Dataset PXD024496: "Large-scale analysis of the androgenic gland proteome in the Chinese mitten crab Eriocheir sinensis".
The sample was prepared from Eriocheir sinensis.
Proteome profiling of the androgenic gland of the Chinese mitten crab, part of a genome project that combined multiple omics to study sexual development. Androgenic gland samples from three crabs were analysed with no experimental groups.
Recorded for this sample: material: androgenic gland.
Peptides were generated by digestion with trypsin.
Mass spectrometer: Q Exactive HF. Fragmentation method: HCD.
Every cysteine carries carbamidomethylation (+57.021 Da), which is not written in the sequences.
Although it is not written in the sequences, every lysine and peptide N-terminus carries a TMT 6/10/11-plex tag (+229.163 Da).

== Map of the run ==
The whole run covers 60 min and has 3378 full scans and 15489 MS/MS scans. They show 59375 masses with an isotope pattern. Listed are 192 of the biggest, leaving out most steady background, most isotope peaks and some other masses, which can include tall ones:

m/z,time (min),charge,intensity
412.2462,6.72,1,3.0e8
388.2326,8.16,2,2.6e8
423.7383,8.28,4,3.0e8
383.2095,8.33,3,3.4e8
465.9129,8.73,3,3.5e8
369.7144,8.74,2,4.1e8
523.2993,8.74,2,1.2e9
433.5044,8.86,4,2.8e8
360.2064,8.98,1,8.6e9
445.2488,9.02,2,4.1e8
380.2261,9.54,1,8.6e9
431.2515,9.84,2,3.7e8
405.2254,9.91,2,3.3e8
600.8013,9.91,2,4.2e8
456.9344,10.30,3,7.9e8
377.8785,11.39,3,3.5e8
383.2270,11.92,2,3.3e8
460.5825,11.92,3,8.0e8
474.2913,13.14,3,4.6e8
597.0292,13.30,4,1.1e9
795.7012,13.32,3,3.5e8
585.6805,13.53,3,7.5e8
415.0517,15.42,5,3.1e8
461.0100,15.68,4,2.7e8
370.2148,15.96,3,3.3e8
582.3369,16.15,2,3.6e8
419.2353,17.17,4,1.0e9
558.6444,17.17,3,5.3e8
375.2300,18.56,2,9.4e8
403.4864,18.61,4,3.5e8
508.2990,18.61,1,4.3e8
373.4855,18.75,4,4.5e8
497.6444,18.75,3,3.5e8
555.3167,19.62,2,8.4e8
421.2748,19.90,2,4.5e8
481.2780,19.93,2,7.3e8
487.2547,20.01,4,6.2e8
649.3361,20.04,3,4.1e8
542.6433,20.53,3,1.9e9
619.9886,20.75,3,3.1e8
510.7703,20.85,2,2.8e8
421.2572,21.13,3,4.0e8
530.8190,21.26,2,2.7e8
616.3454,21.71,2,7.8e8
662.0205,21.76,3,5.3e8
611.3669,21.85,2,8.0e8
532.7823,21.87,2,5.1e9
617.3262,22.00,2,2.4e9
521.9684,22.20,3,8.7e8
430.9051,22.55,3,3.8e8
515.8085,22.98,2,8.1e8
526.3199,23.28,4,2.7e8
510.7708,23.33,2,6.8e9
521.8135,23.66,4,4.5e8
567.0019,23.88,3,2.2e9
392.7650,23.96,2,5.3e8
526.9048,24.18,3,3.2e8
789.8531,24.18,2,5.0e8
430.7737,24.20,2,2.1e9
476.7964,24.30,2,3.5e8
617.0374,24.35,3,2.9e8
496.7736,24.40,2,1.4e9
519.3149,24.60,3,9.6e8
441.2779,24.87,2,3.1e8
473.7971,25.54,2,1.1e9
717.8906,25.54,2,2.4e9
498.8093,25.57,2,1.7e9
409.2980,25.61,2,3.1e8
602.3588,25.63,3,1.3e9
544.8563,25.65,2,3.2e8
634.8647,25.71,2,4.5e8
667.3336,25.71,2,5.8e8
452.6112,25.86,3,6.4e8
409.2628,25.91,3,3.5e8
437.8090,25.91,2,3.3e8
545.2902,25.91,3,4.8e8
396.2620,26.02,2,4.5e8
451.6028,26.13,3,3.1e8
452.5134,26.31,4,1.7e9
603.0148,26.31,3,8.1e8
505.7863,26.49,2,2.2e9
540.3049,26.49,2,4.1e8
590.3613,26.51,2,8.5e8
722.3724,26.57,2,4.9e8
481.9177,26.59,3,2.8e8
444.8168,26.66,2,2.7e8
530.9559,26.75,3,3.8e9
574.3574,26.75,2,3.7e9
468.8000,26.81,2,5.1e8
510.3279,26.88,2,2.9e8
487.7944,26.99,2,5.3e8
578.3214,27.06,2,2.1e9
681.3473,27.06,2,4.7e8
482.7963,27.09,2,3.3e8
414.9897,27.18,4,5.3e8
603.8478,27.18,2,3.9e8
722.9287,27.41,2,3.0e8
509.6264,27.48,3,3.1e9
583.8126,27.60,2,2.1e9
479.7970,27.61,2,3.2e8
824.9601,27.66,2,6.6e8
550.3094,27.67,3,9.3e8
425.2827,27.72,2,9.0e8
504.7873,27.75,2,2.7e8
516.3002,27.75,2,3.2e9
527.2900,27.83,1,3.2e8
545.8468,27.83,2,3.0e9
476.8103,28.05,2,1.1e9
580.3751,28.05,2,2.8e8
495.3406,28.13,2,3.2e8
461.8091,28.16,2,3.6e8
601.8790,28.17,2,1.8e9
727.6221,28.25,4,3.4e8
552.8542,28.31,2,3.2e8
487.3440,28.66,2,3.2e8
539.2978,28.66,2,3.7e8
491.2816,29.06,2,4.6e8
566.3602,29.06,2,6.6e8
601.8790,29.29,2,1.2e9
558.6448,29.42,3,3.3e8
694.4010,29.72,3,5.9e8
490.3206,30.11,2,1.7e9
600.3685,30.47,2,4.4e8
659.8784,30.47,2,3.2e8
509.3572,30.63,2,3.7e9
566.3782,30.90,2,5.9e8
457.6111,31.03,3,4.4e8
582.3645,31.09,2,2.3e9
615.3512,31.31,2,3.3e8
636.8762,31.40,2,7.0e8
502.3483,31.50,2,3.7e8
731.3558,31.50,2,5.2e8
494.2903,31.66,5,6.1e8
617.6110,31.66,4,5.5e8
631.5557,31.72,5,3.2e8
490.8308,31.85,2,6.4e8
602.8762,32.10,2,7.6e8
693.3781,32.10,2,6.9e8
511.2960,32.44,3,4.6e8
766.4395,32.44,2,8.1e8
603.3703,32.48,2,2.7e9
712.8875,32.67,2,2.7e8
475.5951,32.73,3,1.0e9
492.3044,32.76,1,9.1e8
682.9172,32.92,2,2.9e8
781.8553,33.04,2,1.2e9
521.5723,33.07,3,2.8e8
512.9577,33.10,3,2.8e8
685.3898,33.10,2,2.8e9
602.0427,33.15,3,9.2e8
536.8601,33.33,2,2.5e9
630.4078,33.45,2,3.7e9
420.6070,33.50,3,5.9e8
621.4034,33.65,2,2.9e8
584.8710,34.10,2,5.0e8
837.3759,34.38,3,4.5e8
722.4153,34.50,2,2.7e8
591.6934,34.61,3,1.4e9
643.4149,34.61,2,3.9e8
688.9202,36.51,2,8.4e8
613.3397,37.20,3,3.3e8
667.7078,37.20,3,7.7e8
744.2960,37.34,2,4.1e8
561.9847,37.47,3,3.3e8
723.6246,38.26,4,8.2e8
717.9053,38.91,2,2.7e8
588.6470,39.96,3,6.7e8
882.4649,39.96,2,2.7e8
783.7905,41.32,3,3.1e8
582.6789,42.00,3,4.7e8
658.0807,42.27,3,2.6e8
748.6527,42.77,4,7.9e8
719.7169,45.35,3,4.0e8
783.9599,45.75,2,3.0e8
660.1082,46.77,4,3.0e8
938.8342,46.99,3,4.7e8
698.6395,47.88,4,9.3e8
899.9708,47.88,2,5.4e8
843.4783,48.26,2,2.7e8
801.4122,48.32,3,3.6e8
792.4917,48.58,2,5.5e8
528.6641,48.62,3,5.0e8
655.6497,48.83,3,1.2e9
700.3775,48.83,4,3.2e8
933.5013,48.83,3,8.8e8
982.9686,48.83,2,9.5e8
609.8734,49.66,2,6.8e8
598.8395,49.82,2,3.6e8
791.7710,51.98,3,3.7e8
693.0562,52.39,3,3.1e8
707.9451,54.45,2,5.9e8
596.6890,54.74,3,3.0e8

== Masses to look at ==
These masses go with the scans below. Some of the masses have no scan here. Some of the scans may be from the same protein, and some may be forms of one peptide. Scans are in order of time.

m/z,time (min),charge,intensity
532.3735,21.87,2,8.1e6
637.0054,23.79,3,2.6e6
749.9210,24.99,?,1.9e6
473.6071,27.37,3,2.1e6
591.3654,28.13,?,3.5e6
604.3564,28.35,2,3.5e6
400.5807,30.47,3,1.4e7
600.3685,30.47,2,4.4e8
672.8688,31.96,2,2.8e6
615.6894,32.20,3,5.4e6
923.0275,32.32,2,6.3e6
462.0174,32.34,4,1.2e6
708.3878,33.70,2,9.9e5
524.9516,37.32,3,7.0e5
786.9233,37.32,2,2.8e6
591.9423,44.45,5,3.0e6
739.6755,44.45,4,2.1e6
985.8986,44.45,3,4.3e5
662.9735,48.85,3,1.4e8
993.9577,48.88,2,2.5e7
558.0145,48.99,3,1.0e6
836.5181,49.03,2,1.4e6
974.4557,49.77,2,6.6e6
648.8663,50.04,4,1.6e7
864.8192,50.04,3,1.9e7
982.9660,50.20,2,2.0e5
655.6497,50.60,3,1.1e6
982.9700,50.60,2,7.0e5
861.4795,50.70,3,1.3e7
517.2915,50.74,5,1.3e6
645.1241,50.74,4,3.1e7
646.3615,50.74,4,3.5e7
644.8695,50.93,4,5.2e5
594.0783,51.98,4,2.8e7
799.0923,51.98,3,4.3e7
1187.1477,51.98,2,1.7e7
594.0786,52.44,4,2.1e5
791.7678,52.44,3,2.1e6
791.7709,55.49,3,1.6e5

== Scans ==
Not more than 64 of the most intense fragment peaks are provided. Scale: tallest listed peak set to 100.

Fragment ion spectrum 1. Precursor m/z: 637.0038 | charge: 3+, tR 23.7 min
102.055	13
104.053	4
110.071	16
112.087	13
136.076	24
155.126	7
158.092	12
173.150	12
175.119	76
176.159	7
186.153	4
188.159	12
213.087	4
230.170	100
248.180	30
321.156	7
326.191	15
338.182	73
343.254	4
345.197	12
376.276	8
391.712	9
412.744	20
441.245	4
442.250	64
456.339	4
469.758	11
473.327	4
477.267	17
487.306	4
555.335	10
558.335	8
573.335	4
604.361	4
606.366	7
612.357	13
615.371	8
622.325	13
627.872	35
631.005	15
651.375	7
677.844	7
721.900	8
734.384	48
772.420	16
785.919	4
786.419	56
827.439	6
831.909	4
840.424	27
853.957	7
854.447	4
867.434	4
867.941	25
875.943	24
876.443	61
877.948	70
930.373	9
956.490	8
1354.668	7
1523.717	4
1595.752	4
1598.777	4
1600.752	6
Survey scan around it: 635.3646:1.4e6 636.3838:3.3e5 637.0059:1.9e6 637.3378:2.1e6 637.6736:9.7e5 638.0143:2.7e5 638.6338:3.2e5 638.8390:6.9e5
Ions assigned: {"175.119": "y1", "338.182": "y2", "412.744": "y4^2+", "477.267": "y5^2+", "1354.668": "y9", "677.844": "y9^2+", "734.384": "y10^2+", "442.250": "b2", "555.335": "b3", "612.357": "b4", "827.439": "b6", "956.490": "b7", "721.900": "b9^2+", "786.419": "b10^2+", "867.941": "b11^2+", "158.092": "y1-17", "321.156": "y2-17", "631.005": "p-18^3+", "487.306": "internal-EK", "102.055": "imm. E", "112.087": "imm. R-17", "136.076": "imm. Y", "230.170": "intact tag"}
ID: PDLGTNEEKEYR (0.99)
From: Farnesoic acid O-methyltransferase (FAMeT, D0ENM5, Eriocheir sinensis)

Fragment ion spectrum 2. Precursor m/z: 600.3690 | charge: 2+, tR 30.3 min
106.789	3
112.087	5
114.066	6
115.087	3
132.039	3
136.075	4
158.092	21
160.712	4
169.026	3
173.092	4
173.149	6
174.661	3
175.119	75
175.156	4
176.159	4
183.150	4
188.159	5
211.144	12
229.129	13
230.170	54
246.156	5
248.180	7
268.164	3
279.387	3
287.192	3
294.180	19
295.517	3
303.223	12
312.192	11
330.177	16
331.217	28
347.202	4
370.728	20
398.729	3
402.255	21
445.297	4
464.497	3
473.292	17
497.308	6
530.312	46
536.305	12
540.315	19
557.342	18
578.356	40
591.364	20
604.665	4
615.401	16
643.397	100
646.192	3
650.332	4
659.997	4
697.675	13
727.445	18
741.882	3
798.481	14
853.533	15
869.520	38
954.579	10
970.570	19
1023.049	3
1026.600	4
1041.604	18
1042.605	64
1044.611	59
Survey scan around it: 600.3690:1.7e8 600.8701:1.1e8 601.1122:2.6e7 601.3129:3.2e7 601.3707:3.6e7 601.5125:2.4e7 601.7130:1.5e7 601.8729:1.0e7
Ions assigned: {"175.119": "y1", "246.156": "y2", "347.202": "y3", "557.342": "y5", "727.445": "y7", "798.481": "y8", "869.520": "y9", "331.217": "b1", "402.255": "b2", "473.292": "b3", "530.312": "b4", "643.397": "b5", "853.533": "b7", "954.579": "b8", "158.092": "y1-17", "229.129": "y2-17", "330.177": "y3-17", "540.315": "y5-17", "303.223": "a1", "445.297": "a3", "615.401": "a5", "591.364": "p-18^2+", "173.092": "internal-TA", "183.150": "internal-LP-28", "211.144": "internal-LP", "268.164": "internal-GLP", "294.180": "internal-PLT-18", "312.192": "internal-PLT", "112.087": "imm. R-17", "230.170": "intact tag"}
ID: TAAGLPLTAR (0.99)
From: 1-Cys peroxiredoxin (PRX6, C5H3W2, Eriocheir sinensis)

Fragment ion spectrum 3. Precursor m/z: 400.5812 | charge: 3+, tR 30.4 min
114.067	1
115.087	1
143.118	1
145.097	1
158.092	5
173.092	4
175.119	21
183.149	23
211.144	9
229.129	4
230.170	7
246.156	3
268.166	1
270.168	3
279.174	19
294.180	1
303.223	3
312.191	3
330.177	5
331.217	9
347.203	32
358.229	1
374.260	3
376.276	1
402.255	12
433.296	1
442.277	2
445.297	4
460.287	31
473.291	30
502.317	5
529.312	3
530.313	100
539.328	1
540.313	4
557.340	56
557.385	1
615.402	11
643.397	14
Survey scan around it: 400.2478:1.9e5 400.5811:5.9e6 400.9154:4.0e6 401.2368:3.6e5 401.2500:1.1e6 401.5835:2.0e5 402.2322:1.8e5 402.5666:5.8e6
Same neutral mass as scan 2, at another charge and at about the same time. The peaks in common include scan 2's b2, b3, b4, b5, y1, y2, y3 and y5.
Ions assigned: {"175.119": "y1", "246.156": "y2", "347.203": "y3", "460.287": "y4", "557.340": "y5", "279.174": "y5^2+", "331.217": "b1", "402.255": "b2", "473.291": "b3", "530.313": "b4", "643.397": "b5", "158.092": "y1-17", "229.129": "y2-17", "330.177": "y3-17", "442.277": "y4-18", "539.328": "y5-18", "540.313": "y5-17", "270.168": "y5-18^2+", "303.223": "a1", "374.260": "a2", "445.297": "a3", "502.317": "a4", "615.402": "a5", "145.097": "internal-TA-28", "173.092": "internal-TA", "183.149": "internal-LP-28", "211.144": "internal-LP", "268.166": "internal-GLP", "294.180": "internal-PLT-18", "312.191": "internal-PLT", "230.170": "intact tag"}
ID: TAAGLPLTAR (0.99)
From: 1-Cys peroxiredoxin (PRX6, C5H3W2, Eriocheir sinensis)

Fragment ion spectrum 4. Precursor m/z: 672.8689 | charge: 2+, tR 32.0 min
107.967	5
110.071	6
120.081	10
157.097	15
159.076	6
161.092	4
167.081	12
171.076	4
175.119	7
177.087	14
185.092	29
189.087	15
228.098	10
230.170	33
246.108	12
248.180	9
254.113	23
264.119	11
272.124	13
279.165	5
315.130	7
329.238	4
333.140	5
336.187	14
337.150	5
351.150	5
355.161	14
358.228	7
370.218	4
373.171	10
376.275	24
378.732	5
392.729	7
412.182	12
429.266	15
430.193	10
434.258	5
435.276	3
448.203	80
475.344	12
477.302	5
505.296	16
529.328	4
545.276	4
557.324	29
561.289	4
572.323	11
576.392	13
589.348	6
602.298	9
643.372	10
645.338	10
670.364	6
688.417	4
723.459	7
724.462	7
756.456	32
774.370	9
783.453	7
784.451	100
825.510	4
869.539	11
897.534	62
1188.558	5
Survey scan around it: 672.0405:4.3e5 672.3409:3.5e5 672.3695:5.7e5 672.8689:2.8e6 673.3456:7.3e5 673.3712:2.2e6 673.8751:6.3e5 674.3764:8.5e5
Ions assigned: {"177.087": "y2", "264.119": "y3", "351.150": "y4", "448.203": "y5", "561.289": "y6", "358.228": "b2", "429.266": "b3", "557.324": "b4", "784.451": "b6", "897.534": "b7", "159.076": "y2-18", "246.108": "y3-18", "333.140": "y4-18", "430.193": "y5-18", "529.328": "a4", "756.456": "a6", "869.539": "a7", "157.097": "internal-PS-28", "161.092": "internal-ST-28", "167.081": "internal-PS-18", "171.076": "internal-ST-18", "185.092": "internal-PS", "189.087": "internal-ST", "254.113": "internal-PSS-18", "272.124": "internal-PSS", "373.171": "internal-PSST", "230.170": "intact tag"}
ID: GAAQNIIPSSTG (0.99)
From: Glyceraldehyde-3-phosphate dehydrogenase (D7RF64, Eriocheir sinensis)

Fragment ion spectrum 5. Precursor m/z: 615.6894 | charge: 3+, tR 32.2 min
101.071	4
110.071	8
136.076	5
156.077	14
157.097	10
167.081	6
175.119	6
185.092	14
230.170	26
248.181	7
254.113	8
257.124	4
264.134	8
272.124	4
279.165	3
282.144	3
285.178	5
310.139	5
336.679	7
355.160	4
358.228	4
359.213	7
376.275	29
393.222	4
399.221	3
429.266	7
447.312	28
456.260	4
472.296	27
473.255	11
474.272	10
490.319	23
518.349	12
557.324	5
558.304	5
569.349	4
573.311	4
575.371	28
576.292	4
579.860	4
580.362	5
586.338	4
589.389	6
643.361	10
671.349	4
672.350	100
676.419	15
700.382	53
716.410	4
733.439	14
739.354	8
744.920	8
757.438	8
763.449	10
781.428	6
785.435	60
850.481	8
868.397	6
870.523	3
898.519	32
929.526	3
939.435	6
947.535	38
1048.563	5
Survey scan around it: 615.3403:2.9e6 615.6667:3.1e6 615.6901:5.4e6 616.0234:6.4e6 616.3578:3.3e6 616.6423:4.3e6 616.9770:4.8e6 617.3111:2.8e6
Against scan 4, this peptide measures about 500.32 Da heavier. The peaks in common include scan 4's b2, b3 and b4.
Ions assigned: {"376.275": "y1", "447.312": "y2", "518.349": "y3", "575.371": "y4", "676.419": "y5", "763.449": "y6", "850.481": "y7", "947.535": "y8", "474.272": "y8^2+", "358.228": "b2", "429.266": "b3", "557.324": "b4", "672.350": "b5", "785.435": "b6", "898.519": "b7", "929.526": "y8-18", "700.382": "y12-17^2+", "757.438": "a6", "870.523": "a7", "157.097": "internal-PS-28", "167.081": "internal-PS-18", "185.092": "internal-PS", "254.113": "internal-PSS-18", "272.124": "internal-PSS", "101.071": "imm. Q", "230.170": "intact tag"}
ID: GAAQN[Deamidated]IIPSSTGAAK (0.98)
From: Glyceraldehyde-3-phosphate dehydrogenase (D7RF64, Eriocheir sinensis)

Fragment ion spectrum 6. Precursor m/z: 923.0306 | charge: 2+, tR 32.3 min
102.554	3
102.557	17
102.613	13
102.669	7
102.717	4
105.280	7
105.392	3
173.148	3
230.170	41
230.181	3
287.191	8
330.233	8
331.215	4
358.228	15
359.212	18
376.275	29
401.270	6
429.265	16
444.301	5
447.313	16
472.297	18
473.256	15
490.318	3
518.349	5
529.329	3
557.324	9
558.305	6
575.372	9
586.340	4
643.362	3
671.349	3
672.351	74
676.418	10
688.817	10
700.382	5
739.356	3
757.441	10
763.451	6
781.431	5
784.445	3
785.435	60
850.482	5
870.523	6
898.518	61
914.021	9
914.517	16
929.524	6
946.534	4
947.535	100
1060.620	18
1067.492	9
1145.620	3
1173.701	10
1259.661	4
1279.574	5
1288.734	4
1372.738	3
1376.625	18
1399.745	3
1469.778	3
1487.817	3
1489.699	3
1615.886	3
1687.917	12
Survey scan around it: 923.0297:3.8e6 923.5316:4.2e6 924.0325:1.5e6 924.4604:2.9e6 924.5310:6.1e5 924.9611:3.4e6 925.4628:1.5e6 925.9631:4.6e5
Same neutral mass as scan 5, in a different charge state and at about the same time. The peaks in common include that scan's y1, y2, y3, y4, y5, y6, y7 and y8.
Ions assigned: {"376.275": "y1", "447.313": "y2", "518.349": "y3", "575.372": "y4", "676.418": "y5", "763.451": "y6", "850.482": "y7", "947.535": "y8", "1060.620": "y9", "1173.701": "y10", "1288.734": "y11", "1487.817": "y13", "287.191": "b1", "358.228": "b2", "429.265": "b3", "557.324": "b4", "672.351": "b5", "785.435": "b6", "898.518": "b7", "1469.778": "b14", "929.524": "y8-18", "700.382": "y12-17^2+", "330.233": "a2", "401.270": "a3", "529.329": "a4", "757.441": "a6", "870.523": "a7", "914.021": "p-18^2+", "914.517": "p-17^2+", "230.170": "intact tag"}
ID: GAAQN[Deamidated]IIPSSTGAAK (0.99)
From: Glyceraldehyde-3-phosphate dehydrogenase (D7RF64, Eriocheir sinensis)

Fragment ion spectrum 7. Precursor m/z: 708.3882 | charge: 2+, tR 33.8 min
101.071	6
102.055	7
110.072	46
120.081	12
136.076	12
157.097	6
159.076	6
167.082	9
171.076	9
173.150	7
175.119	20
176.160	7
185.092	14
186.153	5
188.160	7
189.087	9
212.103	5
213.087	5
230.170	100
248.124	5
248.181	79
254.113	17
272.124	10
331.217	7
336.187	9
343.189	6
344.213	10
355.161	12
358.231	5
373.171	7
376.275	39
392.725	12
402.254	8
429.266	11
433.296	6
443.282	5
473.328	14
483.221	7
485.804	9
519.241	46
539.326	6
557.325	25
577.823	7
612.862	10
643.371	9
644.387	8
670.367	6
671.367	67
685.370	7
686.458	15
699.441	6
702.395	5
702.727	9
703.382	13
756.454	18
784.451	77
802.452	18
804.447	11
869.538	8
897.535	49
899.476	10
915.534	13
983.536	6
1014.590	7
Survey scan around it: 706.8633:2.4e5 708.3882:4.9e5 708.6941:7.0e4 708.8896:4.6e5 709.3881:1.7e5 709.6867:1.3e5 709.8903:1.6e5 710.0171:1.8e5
Against scan 4, the neutral mass is about 71.04 Da heavier. The peaks in common include scan 4's b2, b3, b4, b6 and b7. Moved by the same mass: scan 4's y2 to 248.124 (y3 here), y5 to 519.241 (y6 here).
Ions assigned: {"248.124": "y3", "519.241": "y6", "358.231": "b2", "429.266": "b3", "557.325": "b4", "671.367": "b5", "784.451": "b6", "897.535": "b7", "643.371": "a5", "756.454": "a6", "869.538": "a7", "254.113": "internal-PSS-18", "272.124": "internal-PSS", "373.171": "internal-PSST", "101.071": "imm. Q", "230.170": "intact tag"}
ID: GAAQNIIPSSTGA (0.99)
From: Glyceraldehyde-3-phosphate dehydrogenase (D7RF64, Eriocheir sinensis)

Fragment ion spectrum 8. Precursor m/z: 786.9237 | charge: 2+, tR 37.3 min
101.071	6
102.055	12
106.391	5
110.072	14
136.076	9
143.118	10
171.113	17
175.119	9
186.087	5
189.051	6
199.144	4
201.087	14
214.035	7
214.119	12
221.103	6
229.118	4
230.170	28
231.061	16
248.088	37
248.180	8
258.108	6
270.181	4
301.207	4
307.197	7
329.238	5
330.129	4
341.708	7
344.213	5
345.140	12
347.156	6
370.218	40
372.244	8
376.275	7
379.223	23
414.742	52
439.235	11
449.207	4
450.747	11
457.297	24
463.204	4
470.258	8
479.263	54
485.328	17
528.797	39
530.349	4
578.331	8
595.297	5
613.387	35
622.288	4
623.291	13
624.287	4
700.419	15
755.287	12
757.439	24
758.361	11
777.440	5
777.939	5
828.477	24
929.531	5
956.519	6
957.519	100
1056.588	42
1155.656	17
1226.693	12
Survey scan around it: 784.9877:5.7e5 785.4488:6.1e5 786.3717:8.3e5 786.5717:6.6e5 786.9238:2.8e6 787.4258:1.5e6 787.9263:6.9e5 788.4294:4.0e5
Ions assigned: {"248.088": "y2", "347.156": "y3", "301.207": "b1", "372.244": "b2", "485.328": "b3", "613.387": "b4", "700.419": "b5", "757.439": "b6", "828.477": "b7", "957.519": "b8", "1056.588": "b9", "1155.656": "b10", "1226.693": "b11", "231.061": "y2-17", "330.129": "y3-17", "929.531": "a8", "258.108": "internal-GAE", "270.181": "internal-VVA", "345.140": "internal-SGAE", "101.071": "imm. Q", "102.055": "imm. E", "230.170": "intact tag"}
ID: AALQSGAEVVAVND (0.99)
From: Glyceraldehyde-3-phosphate dehydrogenase (D7RF64, Eriocheir sinensis)

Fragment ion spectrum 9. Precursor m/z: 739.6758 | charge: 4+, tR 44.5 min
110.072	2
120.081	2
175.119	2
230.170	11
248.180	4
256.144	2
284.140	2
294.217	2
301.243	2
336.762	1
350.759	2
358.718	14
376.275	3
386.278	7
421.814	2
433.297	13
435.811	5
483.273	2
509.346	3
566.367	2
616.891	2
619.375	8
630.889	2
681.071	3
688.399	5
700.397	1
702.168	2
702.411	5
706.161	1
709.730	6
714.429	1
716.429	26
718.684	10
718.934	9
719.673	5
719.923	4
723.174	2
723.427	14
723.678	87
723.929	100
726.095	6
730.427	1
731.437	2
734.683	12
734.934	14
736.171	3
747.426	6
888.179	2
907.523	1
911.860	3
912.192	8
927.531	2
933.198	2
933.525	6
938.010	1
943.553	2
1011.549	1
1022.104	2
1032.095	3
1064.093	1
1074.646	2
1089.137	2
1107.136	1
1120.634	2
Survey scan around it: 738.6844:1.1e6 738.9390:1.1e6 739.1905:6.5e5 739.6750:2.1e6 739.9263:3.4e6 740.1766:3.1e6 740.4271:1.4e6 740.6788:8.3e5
Ions assigned: {"376.275": "y1", "433.297": "y2", "619.375": "y3", "716.429": "y4", "358.718": "y4^2+", "943.553": "y6", "294.217": "b1^2+", "350.759": "b2^2+", "386.278": "b3^2+", "435.811": "b4^2+", "509.346": "b5^2+", "566.367": "b6^2+", "630.889": "b7^2+", "1064.093": "b12^2+", "709.730": "b12^3+", "1120.634": "b13^2+", "747.426": "b13^3+", "723.678": "p-64^4+", "120.081": "imm. F", "230.170": "intact tag", "723.929": "p-64^4+ isotope"}
ID: KIAVFNEM[Oxidation]KPENIPWGK + a sodium ion in place of a proton (+21.982 Da) (site open) (0.90)
From: Glyceraldehyde-3-phosphate dehydrogenase (D7RF64, Eriocheir sinensis)

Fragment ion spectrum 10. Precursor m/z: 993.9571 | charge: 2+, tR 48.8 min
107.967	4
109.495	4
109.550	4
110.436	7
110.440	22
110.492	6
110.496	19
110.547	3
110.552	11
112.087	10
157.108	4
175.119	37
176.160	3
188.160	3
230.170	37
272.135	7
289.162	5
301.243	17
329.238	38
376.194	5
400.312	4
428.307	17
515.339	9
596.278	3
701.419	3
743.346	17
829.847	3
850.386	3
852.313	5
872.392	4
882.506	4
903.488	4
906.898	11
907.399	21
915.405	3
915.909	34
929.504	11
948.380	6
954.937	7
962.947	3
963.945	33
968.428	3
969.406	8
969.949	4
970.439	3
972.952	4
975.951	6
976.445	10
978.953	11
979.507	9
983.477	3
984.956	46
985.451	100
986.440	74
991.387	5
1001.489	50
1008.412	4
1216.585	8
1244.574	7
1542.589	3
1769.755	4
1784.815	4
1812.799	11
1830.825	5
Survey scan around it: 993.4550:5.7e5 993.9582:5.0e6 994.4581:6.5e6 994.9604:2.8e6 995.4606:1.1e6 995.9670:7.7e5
Ions assigned: {"175.119": "y1", "289.162": "y2", "376.194": "y3", "596.278": "y5", "743.346": "y6", "872.392": "y7", "986.440": "y8", "829.847": "y13^2+", "329.238": "b1", "428.307": "b2", "515.339": "b3", "701.419": "b4", "1001.489": "b6", "1244.574": "b8", "1812.799": "b13", "157.108": "y1-18", "272.135": "y2-17", "968.428": "y8-18", "969.406": "y8-17", "1542.589": "y12-17", "983.477": "b6-18", "301.243": "a1", "400.312": "a2", "1216.585": "a8", "1784.815": "a13", "984.956": "p-18^2+", "985.451": "p-17^2+", "112.087": "imm. R-17", "230.170": "intact tag"}
ID: VVSWYDNEFGYSNR, carrying a sodium ion in place of a proton (+21.982 Da) at an undetermined site (0.90)
From: Glyceraldehyde-3-phosphate dehydrogenase (D7RF64, Eriocheir sinensis)

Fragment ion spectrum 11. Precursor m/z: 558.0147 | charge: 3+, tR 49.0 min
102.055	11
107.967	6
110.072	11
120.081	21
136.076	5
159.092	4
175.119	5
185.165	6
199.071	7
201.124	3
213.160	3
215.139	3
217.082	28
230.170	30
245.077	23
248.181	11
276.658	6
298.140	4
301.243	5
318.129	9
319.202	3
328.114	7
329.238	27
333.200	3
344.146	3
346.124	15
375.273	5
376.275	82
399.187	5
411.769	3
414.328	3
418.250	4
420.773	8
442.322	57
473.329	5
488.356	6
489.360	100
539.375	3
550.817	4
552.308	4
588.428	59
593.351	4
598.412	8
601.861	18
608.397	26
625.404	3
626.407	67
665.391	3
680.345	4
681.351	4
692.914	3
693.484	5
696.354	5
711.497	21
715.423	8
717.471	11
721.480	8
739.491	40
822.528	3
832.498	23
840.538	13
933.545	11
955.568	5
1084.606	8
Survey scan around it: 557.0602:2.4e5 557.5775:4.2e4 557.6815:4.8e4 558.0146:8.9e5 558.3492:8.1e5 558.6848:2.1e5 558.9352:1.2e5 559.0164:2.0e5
Ions assigned: {"376.275": "y1", "489.360": "y2", "588.428": "y3", "717.471": "y4", "832.498": "y5", "933.545": "y6", "329.238": "b1", "442.322": "b2", "539.375": "b3", "626.407": "b4", "739.491": "b5", "840.538": "b6", "955.568": "b7", "1084.606": "b8", "608.397": "b4-18", "721.480": "b5-18", "822.528": "b6-18", "301.243": "a1", "414.328": "a2", "598.412": "a4", "711.497": "a5", "185.165": "internal-VL-28", "199.071": "internal-TN[Deamidated]-18", "201.124": "internal-SI", "213.160": "internal-VL", "215.139": "internal-IT", "217.082": "internal-TN[Deamidated]", "245.077": "internal-N[Deamidated]E", "328.114": "internal-TN[Deamidated]E-18", "344.146": "internal-N[Deamidated]EV", "346.124": "internal-TN[Deamidated]E", "102.055": "imm. E", "230.170": "intact tag"}
ID: VLPSITN[Deamidated]EVLK (0.99)
From: Prohibitin (I1E3K0, Eriocheir sinensis)

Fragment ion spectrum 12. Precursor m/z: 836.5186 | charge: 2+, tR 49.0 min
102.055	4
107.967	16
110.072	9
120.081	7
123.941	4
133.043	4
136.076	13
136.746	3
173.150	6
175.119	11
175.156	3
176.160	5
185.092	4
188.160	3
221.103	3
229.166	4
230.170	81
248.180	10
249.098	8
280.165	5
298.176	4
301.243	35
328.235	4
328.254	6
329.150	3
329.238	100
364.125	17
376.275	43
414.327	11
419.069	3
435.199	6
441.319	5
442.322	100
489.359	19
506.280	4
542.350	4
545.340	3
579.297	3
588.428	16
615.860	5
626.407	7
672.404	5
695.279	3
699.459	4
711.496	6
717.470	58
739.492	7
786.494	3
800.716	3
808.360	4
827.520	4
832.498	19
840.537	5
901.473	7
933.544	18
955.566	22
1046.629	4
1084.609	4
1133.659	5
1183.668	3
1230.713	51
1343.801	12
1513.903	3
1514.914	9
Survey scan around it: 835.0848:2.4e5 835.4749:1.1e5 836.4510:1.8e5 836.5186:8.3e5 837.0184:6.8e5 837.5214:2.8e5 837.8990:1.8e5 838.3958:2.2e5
The same neutral mass as scan 11, in a different charge state and at about the same time. Recurring here: that scan's b7, b8, y1, y2, y3, y4, y5 and y6.
Ions assigned: {"376.275": "y1", "489.359": "y2", "588.428": "y3", "717.470": "y4", "832.498": "y5", "933.544": "y6", "1046.629": "y7", "1133.659": "y8", "1230.713": "y9", "615.860": "y9^2+", "1343.801": "y10", "672.404": "y10^2+", "329.238": "b1", "442.322": "b2", "626.407": "b4", "739.492": "b5", "840.537": "b6", "955.566": "b7", "1084.609": "b8", "1183.668": "b9", "699.459": "y4-18", "301.243": "a1", "414.327": "a2", "711.496": "a5", "827.520": "p-18^2+", "185.092": "internal-PS", "280.165": "internal-LPS-18", "298.176": "internal-LPS", "102.055": "imm. E", "230.170": "intact tag"}
ID: VLPSITN[Deamidated]EVLK (0.99)
From: Prohibitin (I1E3K0, Eriocheir sinensis)

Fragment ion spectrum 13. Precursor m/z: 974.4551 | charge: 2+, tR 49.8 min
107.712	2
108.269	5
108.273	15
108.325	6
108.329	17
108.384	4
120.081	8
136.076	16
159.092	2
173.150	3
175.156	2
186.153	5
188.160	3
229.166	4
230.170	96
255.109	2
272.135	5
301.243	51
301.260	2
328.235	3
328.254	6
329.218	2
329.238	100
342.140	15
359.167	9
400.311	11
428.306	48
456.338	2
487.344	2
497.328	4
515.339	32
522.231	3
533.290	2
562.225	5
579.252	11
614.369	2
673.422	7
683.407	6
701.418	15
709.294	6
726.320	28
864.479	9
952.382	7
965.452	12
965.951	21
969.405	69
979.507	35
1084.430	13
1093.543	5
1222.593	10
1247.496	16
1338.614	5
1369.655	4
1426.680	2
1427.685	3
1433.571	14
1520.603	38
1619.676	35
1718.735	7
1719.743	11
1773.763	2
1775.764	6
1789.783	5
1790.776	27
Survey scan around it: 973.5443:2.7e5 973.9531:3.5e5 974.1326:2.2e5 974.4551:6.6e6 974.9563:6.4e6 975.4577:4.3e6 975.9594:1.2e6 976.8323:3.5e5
Compared with scan 10, the neutral mass is about 39.00 Da lighter. Shared peaks include scan 10's b1, b2, b3 and b4.
Ions assigned: {"272.135": "y2", "359.167": "y3", "522.231": "y4", "579.252": "y5", "726.320": "y6", "969.405": "y8", "1084.430": "y9", "1247.496": "y10", "1433.571": "y11", "1520.603": "y12", "1619.676": "y13", "329.238": "b1", "428.306": "b2", "515.339": "b3", "701.418": "b4", "864.479": "b5", "979.507": "b6", "1093.543": "b7", "1222.593": "b8", "1369.655": "b9", "1426.680": "b10", "255.109": "y2-17", "342.140": "y3-17", "562.225": "y5-17", "709.294": "y6-17", "952.382": "y8-17", "497.328": "b3-18", "683.407": "b4-18", "301.243": "a1", "400.311": "a2", "487.344": "a3", "673.422": "a4", "965.452": "p-18^2+", "965.951": "p-17^2+", "120.081": "imm. F", "136.076": "imm. Y", "159.092": "imm. W", "230.170": "intact tag", "1427.685": "b10 isotope"}
ID: VVSWYDNEFGYSN[Ammonia-loss]R (0.70)
From: Glyceraldehyde-3-phosphate dehydrogenase (D7RF64, Eriocheir sinensis), if the peptide is right

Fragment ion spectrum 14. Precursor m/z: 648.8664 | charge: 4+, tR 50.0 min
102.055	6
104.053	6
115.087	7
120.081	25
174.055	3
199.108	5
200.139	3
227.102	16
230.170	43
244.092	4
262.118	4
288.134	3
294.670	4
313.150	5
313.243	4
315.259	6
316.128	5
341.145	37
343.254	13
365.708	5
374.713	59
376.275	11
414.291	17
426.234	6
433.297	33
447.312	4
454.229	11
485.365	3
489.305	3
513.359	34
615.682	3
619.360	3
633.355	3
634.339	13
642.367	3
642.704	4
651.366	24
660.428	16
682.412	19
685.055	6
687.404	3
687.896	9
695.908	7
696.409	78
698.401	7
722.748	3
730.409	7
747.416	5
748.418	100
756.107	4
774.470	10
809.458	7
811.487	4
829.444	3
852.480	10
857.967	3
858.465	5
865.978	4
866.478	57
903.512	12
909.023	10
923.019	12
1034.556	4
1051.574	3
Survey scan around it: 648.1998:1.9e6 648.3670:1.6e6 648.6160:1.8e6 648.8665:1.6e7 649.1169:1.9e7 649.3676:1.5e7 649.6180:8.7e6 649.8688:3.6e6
Ions assigned: {"376.275": "y1", "433.297": "y2", "651.366": "y3", "748.418": "y4", "374.713": "y4^2+", "343.254": "b1", "414.291": "b2", "513.359": "b3", "660.428": "b4", "774.470": "b5", "903.512": "b6", "1034.556": "b7", "696.409": "b8^2+", "809.458": "b10^2+", "866.478": "b11^2+", "923.019": "b12^2+", "633.355": "y3-18", "634.339": "y3-17", "730.409": "y4-18", "687.404": "b8-18^2+", "687.896": "b8-17^2+", "857.967": "b11-17^2+", "315.259": "a1", "485.365": "a3", "199.108": "internal-PE-28", "227.102": "internal-PE", "244.092": "internal-NE", "262.118": "internal-FN", "288.134": "internal-PW[Dioxidation]-28", "316.128": "internal-PW[Dioxidation]", "341.145": "internal-PEN", "454.229": "internal-PENI", "489.305": "internal-MK", "698.401": "internal-KPEN", "102.055": "imm. E", "104.053": "imm. M", "120.081": "imm. F", "230.170": "intact tag", "858.465": "b11-17^2+ isotope"}
ID: IAVFNEMKPENIPW[Dioxidation]GK (0.90)
From: Glyceraldehyde-3-phosphate dehydrogenase (D7RF64, Eriocheir sinensis)

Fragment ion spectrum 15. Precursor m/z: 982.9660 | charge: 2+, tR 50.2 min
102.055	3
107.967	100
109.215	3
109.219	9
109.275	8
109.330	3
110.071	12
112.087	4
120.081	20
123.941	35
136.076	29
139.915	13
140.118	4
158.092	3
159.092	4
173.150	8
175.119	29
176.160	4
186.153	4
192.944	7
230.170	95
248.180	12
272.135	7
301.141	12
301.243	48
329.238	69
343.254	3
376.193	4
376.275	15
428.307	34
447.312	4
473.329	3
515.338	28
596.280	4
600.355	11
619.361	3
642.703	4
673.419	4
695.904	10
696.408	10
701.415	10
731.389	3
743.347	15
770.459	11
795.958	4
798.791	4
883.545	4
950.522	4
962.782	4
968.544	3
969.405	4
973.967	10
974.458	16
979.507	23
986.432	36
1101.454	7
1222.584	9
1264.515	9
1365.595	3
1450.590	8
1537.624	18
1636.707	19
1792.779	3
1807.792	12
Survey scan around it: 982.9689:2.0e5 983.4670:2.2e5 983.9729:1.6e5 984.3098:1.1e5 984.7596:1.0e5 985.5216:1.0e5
Compared with scan 10, this peptide measures about 21.98 Da lighter. Shared peaks include scan 10's b2, b3, b4, y1, y3, y5, y6 and y8. Moved by the same mass: that scan's b6 to 979.507, b8 to 1222.584.
Ions assigned: {"175.119": "y1", "376.193": "y3", "596.280": "y5", "743.347": "y6", "986.432": "y8", "1101.454": "y9", "1264.515": "y10", "1450.590": "y11", "1537.624": "y12", "1636.707": "y13", "329.238": "b1", "428.307": "b2", "515.338": "b3", "701.415": "b4", "979.507": "b6", "1222.584": "b8", "158.092": "y1-17", "272.135": "y2-17", "969.405": "y8-17", "301.243": "a1", "673.419": "a4", "973.967": "p-18^2+", "974.458": "p-17^2+", "102.055": "imm. E", "112.087": "imm. R-17", "120.081": "imm. F", "136.076": "imm. Y", "159.092": "imm. W", "230.170": "intact tag"}
ID: VVSWYDNEFGYSNR (0.99)
From: Glyceraldehyde-3-phosphate dehydrogenase (D7RF64, Eriocheir sinensis)

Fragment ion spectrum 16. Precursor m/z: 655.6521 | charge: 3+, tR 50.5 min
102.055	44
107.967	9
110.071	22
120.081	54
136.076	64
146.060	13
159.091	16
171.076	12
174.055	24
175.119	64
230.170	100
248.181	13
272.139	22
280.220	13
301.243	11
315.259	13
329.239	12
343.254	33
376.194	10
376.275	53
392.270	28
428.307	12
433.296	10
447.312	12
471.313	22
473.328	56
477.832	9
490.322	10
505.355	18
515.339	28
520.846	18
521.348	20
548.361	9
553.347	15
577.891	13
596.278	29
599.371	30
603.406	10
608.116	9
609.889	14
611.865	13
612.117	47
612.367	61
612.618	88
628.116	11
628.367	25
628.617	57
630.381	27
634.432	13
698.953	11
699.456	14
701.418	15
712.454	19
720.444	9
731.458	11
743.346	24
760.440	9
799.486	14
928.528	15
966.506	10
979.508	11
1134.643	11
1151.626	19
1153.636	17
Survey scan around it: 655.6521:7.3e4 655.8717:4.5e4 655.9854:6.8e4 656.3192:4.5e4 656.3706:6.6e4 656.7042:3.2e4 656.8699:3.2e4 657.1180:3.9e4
Same neutral mass as scan 15, in a different charge state and at about the same time. Recurring here: that scan's b2, b3, b4, b6, y1, y3, y5 and y6.
Ions assigned: {"175.119": "y1", "376.194": "y3", "596.278": "y5", "743.346": "y6", "329.239": "b1", "428.307": "b2", "515.339": "b3", "701.418": "b4", "979.508": "b6", "301.243": "a1", "102.055": "imm. E", "120.081": "imm. F", "136.076": "imm. Y", "159.091": "imm. W", "230.170": "intact tag"}
ID: VVSWYDNEFGYSNR (0.90)
From: Glyceraldehyde-3-phosphate dehydrogenase (D7RF64, Eriocheir sinensis)

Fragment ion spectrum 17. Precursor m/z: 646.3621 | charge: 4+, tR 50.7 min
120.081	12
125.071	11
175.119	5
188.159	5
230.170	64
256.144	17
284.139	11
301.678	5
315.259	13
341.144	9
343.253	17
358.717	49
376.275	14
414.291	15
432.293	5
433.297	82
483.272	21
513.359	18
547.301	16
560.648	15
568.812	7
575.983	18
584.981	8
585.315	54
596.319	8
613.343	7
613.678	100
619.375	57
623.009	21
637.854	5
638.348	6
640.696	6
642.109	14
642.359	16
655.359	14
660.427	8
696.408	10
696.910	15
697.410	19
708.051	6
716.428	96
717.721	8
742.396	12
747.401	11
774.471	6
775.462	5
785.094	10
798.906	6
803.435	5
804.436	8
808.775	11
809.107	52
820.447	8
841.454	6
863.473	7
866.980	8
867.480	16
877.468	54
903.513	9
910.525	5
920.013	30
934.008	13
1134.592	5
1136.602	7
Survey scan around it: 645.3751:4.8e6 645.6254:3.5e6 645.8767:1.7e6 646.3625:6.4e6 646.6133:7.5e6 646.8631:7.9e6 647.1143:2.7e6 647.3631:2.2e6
Relative to scan 14, the neutral mass is about 10.02 Da lighter. Recurring here: that scan's b2, b3, b4, b5, b6, b8^2+, y1 and y2.
Ions assigned: {"376.275": "y1", "433.297": "y2", "619.375": "y3", "716.428": "y4", "358.717": "y4^2+", "596.319": "y8^2+", "560.648": "y10^3+", "747.401": "y15^3+", "343.253": "b1", "414.291": "b2", "513.359": "b3", "660.427": "b4", "774.471": "b5", "903.513": "b6", "696.408": "b8^2+", "820.447": "b10^2+", "877.468": "b11^2+", "934.008": "b12^2+", "301.678": "y3-17^2+", "315.259": "a1", "642.109": "p-17^4+", "256.144": "internal-PW-28", "284.139": "internal-PW", "120.081": "imm. F", "230.170": "intact tag", "642.359": "p-17^4+ isotope", "696.910": "b8^2+ isotope", "697.410": "b8^2+ 2nd isotope"}
ID: IAVFNEMKPENIPWGK with a sodium ion in place of a proton (+21.982 Da); the site is not settled (0.90)
From: Glyceraldehyde-3-phosphate dehydrogenase (D7RF64, Eriocheir sinensis)

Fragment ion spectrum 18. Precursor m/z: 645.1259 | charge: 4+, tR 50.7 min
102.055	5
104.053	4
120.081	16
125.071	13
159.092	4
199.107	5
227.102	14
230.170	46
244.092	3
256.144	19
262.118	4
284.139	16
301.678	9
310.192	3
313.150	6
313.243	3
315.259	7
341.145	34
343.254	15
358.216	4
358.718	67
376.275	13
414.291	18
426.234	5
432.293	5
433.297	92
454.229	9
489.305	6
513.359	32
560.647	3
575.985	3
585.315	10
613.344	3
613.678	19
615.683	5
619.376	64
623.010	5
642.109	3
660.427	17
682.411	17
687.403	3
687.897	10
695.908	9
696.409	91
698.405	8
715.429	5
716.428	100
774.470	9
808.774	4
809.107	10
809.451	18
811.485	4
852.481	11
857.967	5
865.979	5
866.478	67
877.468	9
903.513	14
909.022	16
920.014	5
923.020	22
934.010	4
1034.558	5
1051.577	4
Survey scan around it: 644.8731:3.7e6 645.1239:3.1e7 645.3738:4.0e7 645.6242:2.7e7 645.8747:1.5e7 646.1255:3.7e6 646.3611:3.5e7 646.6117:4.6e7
Ions assigned: {"376.275": "y1", "433.297": "y2", "619.376": "y3", "310.192": "y3^2+", "716.428": "y4", "358.718": "y4^2+", "343.254": "b1", "414.291": "b2", "513.359": "b3", "660.427": "b4", "774.470": "b5", "903.513": "b6", "1034.558": "b7", "696.409": "b8^2+", "301.678": "y3-17^2+", "687.403": "b8-18^2+", "687.897": "b8-17^2+", "315.259": "a1", "244.092": "internal-NE", "256.144": "internal-PW-28", "262.118": "internal-FN", "284.139": "internal-PW", "454.229": "internal-ENIP", "489.305": "internal-MK", "102.055": "imm. E", "104.053": "imm. M", "120.081": "imm. F", "159.092": "imm. W", "230.170": "intact tag"}
ID: IAVFNEMKP[Oxidation]ENIPWGK via the M+1 peak (0.45); alternatively IAVFNEM[Oxidation]KPENIPWGK via the M+1 peak (0.40)
From: Glyceraldehyde-3-phosphate dehydrogenase (D7RF64, Eriocheir sinensis)

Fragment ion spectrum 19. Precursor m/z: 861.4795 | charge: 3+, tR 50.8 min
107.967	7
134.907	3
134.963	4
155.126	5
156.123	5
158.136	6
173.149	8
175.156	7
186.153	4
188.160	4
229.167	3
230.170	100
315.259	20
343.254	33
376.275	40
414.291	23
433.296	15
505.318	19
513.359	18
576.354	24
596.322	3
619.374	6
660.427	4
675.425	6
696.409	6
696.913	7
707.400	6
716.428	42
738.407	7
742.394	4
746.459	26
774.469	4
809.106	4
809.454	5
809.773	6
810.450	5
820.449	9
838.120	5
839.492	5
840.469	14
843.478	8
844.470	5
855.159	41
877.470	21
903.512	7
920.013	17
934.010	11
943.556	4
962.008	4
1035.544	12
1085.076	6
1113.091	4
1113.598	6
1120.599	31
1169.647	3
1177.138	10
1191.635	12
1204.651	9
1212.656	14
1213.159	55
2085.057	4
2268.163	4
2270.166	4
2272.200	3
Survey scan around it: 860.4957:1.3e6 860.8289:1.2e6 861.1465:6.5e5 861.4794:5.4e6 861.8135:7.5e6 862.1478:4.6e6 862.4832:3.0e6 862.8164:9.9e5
The same neutral mass as scan 17, at another charge and at about the same time. Recurring here: that scan's b10^2+, b11^2+, b12^2+, y1, y2, y3, y4 and y8^2+.
Ions assigned: {"376.275": "y1", "433.296": "y2", "619.374": "y3", "716.428": "y4", "943.556": "y6", "1191.635": "y8", "596.322": "y8^2+", "840.469": "y10^2+", "962.008": "y12^2+", "1035.544": "y13^2+", "1085.076": "y14^2+", "1120.599": "y15^2+", "343.254": "b1", "414.291": "b2", "513.359": "b3", "660.427": "b4", "774.469": "b5", "903.512": "b6", "696.409": "b8^2+", "820.449": "b10^2+", "877.470": "b11^2+", "934.010": "b12^2+", "315.259": "a1", "230.170": "intact tag", "696.913": "b8^2+ isotope"}
ID: IAVFNEMKPENIPWGK + a sodium ion in place of a proton (+21.982 Da) (site open) (0.90)
From: Glyceraldehyde-3-phosphate dehydrogenase (D7RF64, Eriocheir sinensis)

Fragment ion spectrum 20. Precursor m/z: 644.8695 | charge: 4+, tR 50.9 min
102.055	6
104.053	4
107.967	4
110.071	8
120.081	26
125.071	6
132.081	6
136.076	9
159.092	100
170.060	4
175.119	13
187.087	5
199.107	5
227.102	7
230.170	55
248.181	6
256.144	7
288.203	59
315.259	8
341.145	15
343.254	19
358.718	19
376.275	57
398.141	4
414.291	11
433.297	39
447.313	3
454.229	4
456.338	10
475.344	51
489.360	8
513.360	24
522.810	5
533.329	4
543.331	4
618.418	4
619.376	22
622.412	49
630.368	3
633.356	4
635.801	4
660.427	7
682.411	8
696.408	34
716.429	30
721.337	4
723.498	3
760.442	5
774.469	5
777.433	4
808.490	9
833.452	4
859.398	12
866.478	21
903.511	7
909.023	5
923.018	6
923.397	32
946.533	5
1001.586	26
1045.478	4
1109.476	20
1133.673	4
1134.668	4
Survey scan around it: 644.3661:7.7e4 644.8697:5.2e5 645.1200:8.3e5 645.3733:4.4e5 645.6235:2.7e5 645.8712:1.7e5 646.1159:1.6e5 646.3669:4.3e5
Relative to scan 19, this peptide measures about 5.97 Da lighter. Recurring here: that scan's b3, b4, b5, b6, y1, y2, y3 and y4.
Ions assigned: {"376.275": "y1", "433.297": "y2", "619.376": "y3", "716.429": "y4", "358.718": "y4^2+", "343.254": "b1", "414.291": "b2", "513.360": "b3", "660.427": "b4", "774.469": "b5", "903.511": "b6", "315.259": "a1", "341.145": "internal-PEN", "454.229": "internal-PENI", "102.055": "imm. E", "104.053": "imm. M", "120.081": "imm. F", "159.092": "imm. W", "230.170": "intact tag"}
ID: IAVFNEM[Oxidation]KPENIPWGK (0.90); alternatively IAVFNEMKP[Oxidation]ENIPWGK (0.10)
From: Glyceraldehyde-3-phosphate dehydrogenase (D7RF64, Eriocheir sinensis)

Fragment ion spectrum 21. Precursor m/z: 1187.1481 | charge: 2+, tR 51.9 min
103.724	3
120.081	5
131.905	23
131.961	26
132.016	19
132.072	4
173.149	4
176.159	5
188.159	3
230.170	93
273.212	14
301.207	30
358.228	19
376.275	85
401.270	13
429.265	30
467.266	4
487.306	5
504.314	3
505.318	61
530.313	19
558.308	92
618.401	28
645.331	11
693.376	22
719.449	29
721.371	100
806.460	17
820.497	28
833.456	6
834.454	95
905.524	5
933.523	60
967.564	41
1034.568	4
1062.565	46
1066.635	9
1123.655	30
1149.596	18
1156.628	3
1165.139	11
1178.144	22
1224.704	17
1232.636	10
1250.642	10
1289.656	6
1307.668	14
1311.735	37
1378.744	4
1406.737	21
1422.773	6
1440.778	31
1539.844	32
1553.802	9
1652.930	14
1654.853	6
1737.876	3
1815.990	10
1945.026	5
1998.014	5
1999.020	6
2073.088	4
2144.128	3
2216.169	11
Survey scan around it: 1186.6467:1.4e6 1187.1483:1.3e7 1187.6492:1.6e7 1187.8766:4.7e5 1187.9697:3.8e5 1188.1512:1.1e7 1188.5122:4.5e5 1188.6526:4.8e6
Ions assigned: {"376.275": "y1", "505.318": "y2", "618.401": "y3", "719.449": "y4", "820.497": "y5", "967.564": "y6", "1066.635": "y7", "1123.655": "y8", "1224.704": "y9", "1311.735": "y10", "1440.778": "y11", "1539.844": "y12", "1652.930": "y13", "1815.990": "y14", "1945.026": "y15", "2073.088": "y17", "301.207": "b1", "358.228": "b2", "429.265": "b3", "558.308": "b4", "721.371": "b5", "834.454": "b6", "933.523": "b7", "1062.565": "b8", "1149.596": "b9", "1250.642": "b10", "1307.668": "b11", "1406.737": "b12", "1553.802": "b13", "1654.853": "b14", "1998.014": "b17", "487.306": "y2-18", "1422.773": "y11-18", "1232.636": "b10-18", "1289.656": "b11-18", "1737.876": "b15-18", "273.212": "a1", "401.270": "a3", "530.313": "a4", "693.376": "a5", "806.460": "a6", "905.524": "a7", "1034.568": "a8", "1378.744": "a12", "1178.144": "p-18^2+", "120.081": "imm. F", "230.170": "intact tag", "1999.020": "b17 isotope"}
ID: AGAEYIVESTGVFTTIEK (0.99)
From: Glyceraldehyde-3-phosphate dehydrogenase (D7RF64, Eriocheir sinensis)

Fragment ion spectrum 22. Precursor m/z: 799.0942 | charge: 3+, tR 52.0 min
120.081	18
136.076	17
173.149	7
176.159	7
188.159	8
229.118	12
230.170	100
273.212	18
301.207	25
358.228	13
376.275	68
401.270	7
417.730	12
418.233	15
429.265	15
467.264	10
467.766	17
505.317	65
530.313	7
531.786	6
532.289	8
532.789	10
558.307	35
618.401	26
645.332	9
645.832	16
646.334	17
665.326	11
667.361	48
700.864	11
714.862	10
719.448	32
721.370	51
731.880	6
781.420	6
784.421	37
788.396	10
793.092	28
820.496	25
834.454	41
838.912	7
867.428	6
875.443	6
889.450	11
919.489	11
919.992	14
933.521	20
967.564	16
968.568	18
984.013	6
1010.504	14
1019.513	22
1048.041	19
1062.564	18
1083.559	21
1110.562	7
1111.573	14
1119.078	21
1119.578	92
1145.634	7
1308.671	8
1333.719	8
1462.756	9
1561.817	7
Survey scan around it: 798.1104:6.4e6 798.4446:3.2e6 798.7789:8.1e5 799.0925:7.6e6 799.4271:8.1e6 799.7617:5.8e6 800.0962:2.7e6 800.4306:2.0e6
Ions assigned: no assignments
ID: no confident match

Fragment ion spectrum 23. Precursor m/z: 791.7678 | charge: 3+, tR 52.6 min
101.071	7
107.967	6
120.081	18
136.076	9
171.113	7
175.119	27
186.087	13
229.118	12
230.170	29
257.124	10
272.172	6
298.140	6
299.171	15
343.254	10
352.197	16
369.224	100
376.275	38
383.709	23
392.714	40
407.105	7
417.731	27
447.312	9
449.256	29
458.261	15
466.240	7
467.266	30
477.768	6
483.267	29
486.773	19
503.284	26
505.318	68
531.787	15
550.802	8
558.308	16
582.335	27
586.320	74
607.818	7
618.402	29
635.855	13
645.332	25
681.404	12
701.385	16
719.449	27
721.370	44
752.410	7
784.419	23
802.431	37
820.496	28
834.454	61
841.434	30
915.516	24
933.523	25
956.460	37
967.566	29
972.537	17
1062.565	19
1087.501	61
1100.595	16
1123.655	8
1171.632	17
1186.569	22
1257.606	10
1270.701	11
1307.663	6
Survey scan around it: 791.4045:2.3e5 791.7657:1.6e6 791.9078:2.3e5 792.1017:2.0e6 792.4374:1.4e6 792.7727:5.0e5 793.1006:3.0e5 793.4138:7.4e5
Same neutral mass as scan 21, at another charge. Recurring here: that scan's b11, y1, y2, y3, y4, y5, y6 and y8.
Ions assigned: {"376.275": "y1", "505.318": "y2", "618.402": "y3", "719.449": "y4", "820.496": "y5", "967.566": "y6", "1123.655": "y8", "558.308": "b4", "721.370": "b5", "834.454": "b6", "933.523": "b7", "1062.565": "b8", "1307.663": "b11", "915.516": "b7-18", "120.081": "imm. F", "136.076": "imm. Y", "230.170": "intact tag"}
ID: AGAEYIVESTGVFTTIEK (0.99)
From: Glyceraldehyde-3-phosphate dehydrogenase (D7RF64, Eriocheir sinensis)

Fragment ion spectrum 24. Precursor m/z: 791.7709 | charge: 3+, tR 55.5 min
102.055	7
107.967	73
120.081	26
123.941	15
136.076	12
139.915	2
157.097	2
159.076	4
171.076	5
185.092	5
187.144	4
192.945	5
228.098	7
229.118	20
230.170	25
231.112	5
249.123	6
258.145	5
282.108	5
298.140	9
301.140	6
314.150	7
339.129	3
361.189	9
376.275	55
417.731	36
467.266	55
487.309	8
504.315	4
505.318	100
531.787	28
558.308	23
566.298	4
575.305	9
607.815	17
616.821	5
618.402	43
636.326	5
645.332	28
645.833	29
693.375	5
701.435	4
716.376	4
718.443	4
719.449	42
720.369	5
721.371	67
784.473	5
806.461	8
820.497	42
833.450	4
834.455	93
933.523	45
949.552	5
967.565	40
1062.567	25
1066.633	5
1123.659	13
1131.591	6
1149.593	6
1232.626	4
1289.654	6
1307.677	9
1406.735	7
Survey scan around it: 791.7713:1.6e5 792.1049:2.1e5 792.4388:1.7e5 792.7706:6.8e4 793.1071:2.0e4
Same neutral mass as scan 21, in a different charge state, but 4 min later. Recurring here: that scan's y1, y2, y3, y4, y5, y6, y7 and y8.
Ions assigned: {"376.275": "y1", "505.318": "y2", "618.402": "y3", "719.449": "y4", "820.497": "y5", "967.565": "y6", "1066.633": "y7", "1123.659": "y8", "558.308": "b4", "721.371": "b5", "834.455": "b6", "933.523": "b7", "1062.567": "b8", "1149.593": "b9", "1307.677": "b11", "1406.735": "b12", "487.309": "y2-18", "701.435": "y4-18", "949.552": "y6-18", "1131.591": "b9-18", "1232.626": "b10-18", "1289.654": "b11-18", "693.375": "a5", "806.461": "a6", "157.097": "internal-GV", "159.076": "internal-TG", "229.118": "internal-VE", "231.112": "internal-FT-18", "249.123": "internal-FT", "258.145": "internal-TGV", "102.055": "imm. E", "120.081": "imm. F", "136.076": "imm. Y", "230.170": "intact tag"}
ID: AGAEYIVESTGVFTTIEK (0.99)
From: Glyceraldehyde-3-phosphate dehydrogenase (D7RF64, Eriocheir sinensis)

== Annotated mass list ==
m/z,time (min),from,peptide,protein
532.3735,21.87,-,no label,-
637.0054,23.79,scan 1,PDLGTNEEKEYR,FAMeT
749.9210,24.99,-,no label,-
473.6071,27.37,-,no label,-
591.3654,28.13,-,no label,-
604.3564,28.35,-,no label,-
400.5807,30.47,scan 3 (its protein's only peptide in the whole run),TAAGLPLTAR,PRX6 (rests on one peptide)
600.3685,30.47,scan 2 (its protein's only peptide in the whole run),TAAGLPLTAR,PRX6 (rests on one peptide)
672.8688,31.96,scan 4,GAAQNIIPSSTG,Glyceraldehyde-3-phosphate dehydrogenase (D7RF64)
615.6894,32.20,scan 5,GAAQN[Deamidated]IIPSSTGAAK,Glyceraldehyde-3-phosphate dehydrogenase (D7RF64)
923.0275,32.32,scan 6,GAAQN[Deamidated]IIPSSTGAAK,Glyceraldehyde-3-phosphate dehydrogenase (D7RF64)
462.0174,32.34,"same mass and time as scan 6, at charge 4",GAAQN[Deamidated]IIPSSTGAAK,Glyceraldehyde-3-phosphate dehydrogenase (D7RF64)
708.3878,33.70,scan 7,GAAQNIIPSSTGA,Glyceraldehyde-3-phosphate dehydrogenase (D7RF64)
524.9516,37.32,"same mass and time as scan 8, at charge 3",AALQSGAEVVAVND,Glyceraldehyde-3-phosphate dehydrogenase (D7RF64)
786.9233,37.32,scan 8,AALQSGAEVVAVND,Glyceraldehyde-3-phosphate dehydrogenase (D7RF64)
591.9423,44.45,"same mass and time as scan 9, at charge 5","KIAVFNEM[Oxidation]KPENIPWGK, carrying a sodium ion in place of a proton (+21.982 Da) at an undetermined site",Glyceraldehyde-3-phosphate dehydrogenase (D7RF64)
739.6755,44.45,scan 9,"KIAVFNEM[Oxidation]KPENIPWGK plus a sodium ion in place of a proton (+21.982 Da), site not determined",Glyceraldehyde-3-phosphate dehydrogenase (D7RF64)
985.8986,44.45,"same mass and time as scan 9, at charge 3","KIAVFNEM[Oxidation]KPENIPWGK, carrying a sodium ion in place of a proton (+21.982 Da) at an undetermined site",Glyceraldehyde-3-phosphate dehydrogenase (D7RF64)
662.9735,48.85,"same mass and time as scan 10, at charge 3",VVSWYDNEFGYSNR with a sodium ion in place of a proton (+21.982 Da) (unlocalised),Glyceraldehyde-3-phosphate dehydrogenase (D7RF64)
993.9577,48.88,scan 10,"VVSWYDNEFGYSNR plus a sodium ion in place of a proton (+21.982 Da), site not determined",Glyceraldehyde-3-phosphate dehydrogenase (D7RF64)
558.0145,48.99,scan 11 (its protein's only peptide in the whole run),VLPSITN[Deamidated]EVLK,Prohibitin (I1E3K0) (rests on one peptide)
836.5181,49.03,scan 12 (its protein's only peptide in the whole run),VLPSITN[Deamidated]EVLK,Prohibitin (I1E3K0) (rests on one peptide)
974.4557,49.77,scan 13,VVSWYDNEFGYSN[Ammonia-loss]R (uncertain),"Glyceraldehyde-3-phosphate dehydrogenase (D7RF64), if the peptide is right"
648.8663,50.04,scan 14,IAVFNEMKPENIPW[Dioxidation]GK,Glyceraldehyde-3-phosphate dehydrogenase (D7RF64)
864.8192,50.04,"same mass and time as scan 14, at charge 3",IAVFNEMKPENIPW[Dioxidation]GK,Glyceraldehyde-3-phosphate dehydrogenase (D7RF64)
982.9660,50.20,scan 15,VVSWYDNEFGYSNR,Glyceraldehyde-3-phosphate dehydrogenase (D7RF64)
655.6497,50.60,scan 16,VVSWYDNEFGYSNR,Glyceraldehyde-3-phosphate dehydrogenase (D7RF64)
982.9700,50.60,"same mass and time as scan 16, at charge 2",VVSWYDNEFGYSNR,Glyceraldehyde-3-phosphate dehydrogenase (D7RF64)
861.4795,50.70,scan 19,IAVFNEMKPENIPWGK with a sodium ion in place of a proton (+21.982 Da); the site is not settled,Glyceraldehyde-3-phosphate dehydrogenase (D7RF64)
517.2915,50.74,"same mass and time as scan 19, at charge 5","IAVFNEMKPENIPWGK, carrying a sodium ion in place of a proton (+21.982 Da) at an undetermined site",Glyceraldehyde-3-phosphate dehydrogenase (D7RF64)
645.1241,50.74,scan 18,IAVFNEMKP[Oxidation]ENIPWGK via the M+1 peak (site uncertain),Glyceraldehyde-3-phosphate dehydrogenase (D7RF64)
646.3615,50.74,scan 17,"IAVFNEMKPENIPWGK plus a sodium ion in place of a proton (+21.982 Da), site not determined",Glyceraldehyde-3-phosphate dehydrogenase (D7RF64)
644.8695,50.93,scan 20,IAVFNEM[Oxidation]KPENIPWGK (site uncertain),Glyceraldehyde-3-phosphate dehydrogenase (D7RF64)
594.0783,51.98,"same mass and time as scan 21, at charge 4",AGAEYIVESTGVFTTIEK,Glyceraldehyde-3-phosphate dehydrogenase (D7RF64)
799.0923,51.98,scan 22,no label,-
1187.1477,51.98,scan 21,AGAEYIVESTGVFTTIEK,Glyceraldehyde-3-phosphate dehydrogenase (D7RF64)
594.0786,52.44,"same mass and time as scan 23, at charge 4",AGAEYIVESTGVFTTIEK,Glyceraldehyde-3-phosphate dehydrogenase (D7RF64)
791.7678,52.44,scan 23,AGAEYIVESTGVFTTIEK,Glyceraldehyde-3-phosphate dehydrogenase (D7RF64)
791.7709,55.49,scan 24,AGAEYIVESTGVFTTIEK,Glyceraldehyde-3-phosphate dehydrogenase (D7RF64)

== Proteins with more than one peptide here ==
- Scans 4, 5, 6, 7, 8, 9, 10, 14, 15, 16, 17, 18, 19, 20, 21, 23 and 24: 8 peptides of Glyceraldehyde-3-phosphate dehydrogenase (D7RF64, Eriocheir sinensis). These scans cover residues 19-32, 70-104, 198-212 and 307-320 of its 333 residues. Scan 13 may belong here too.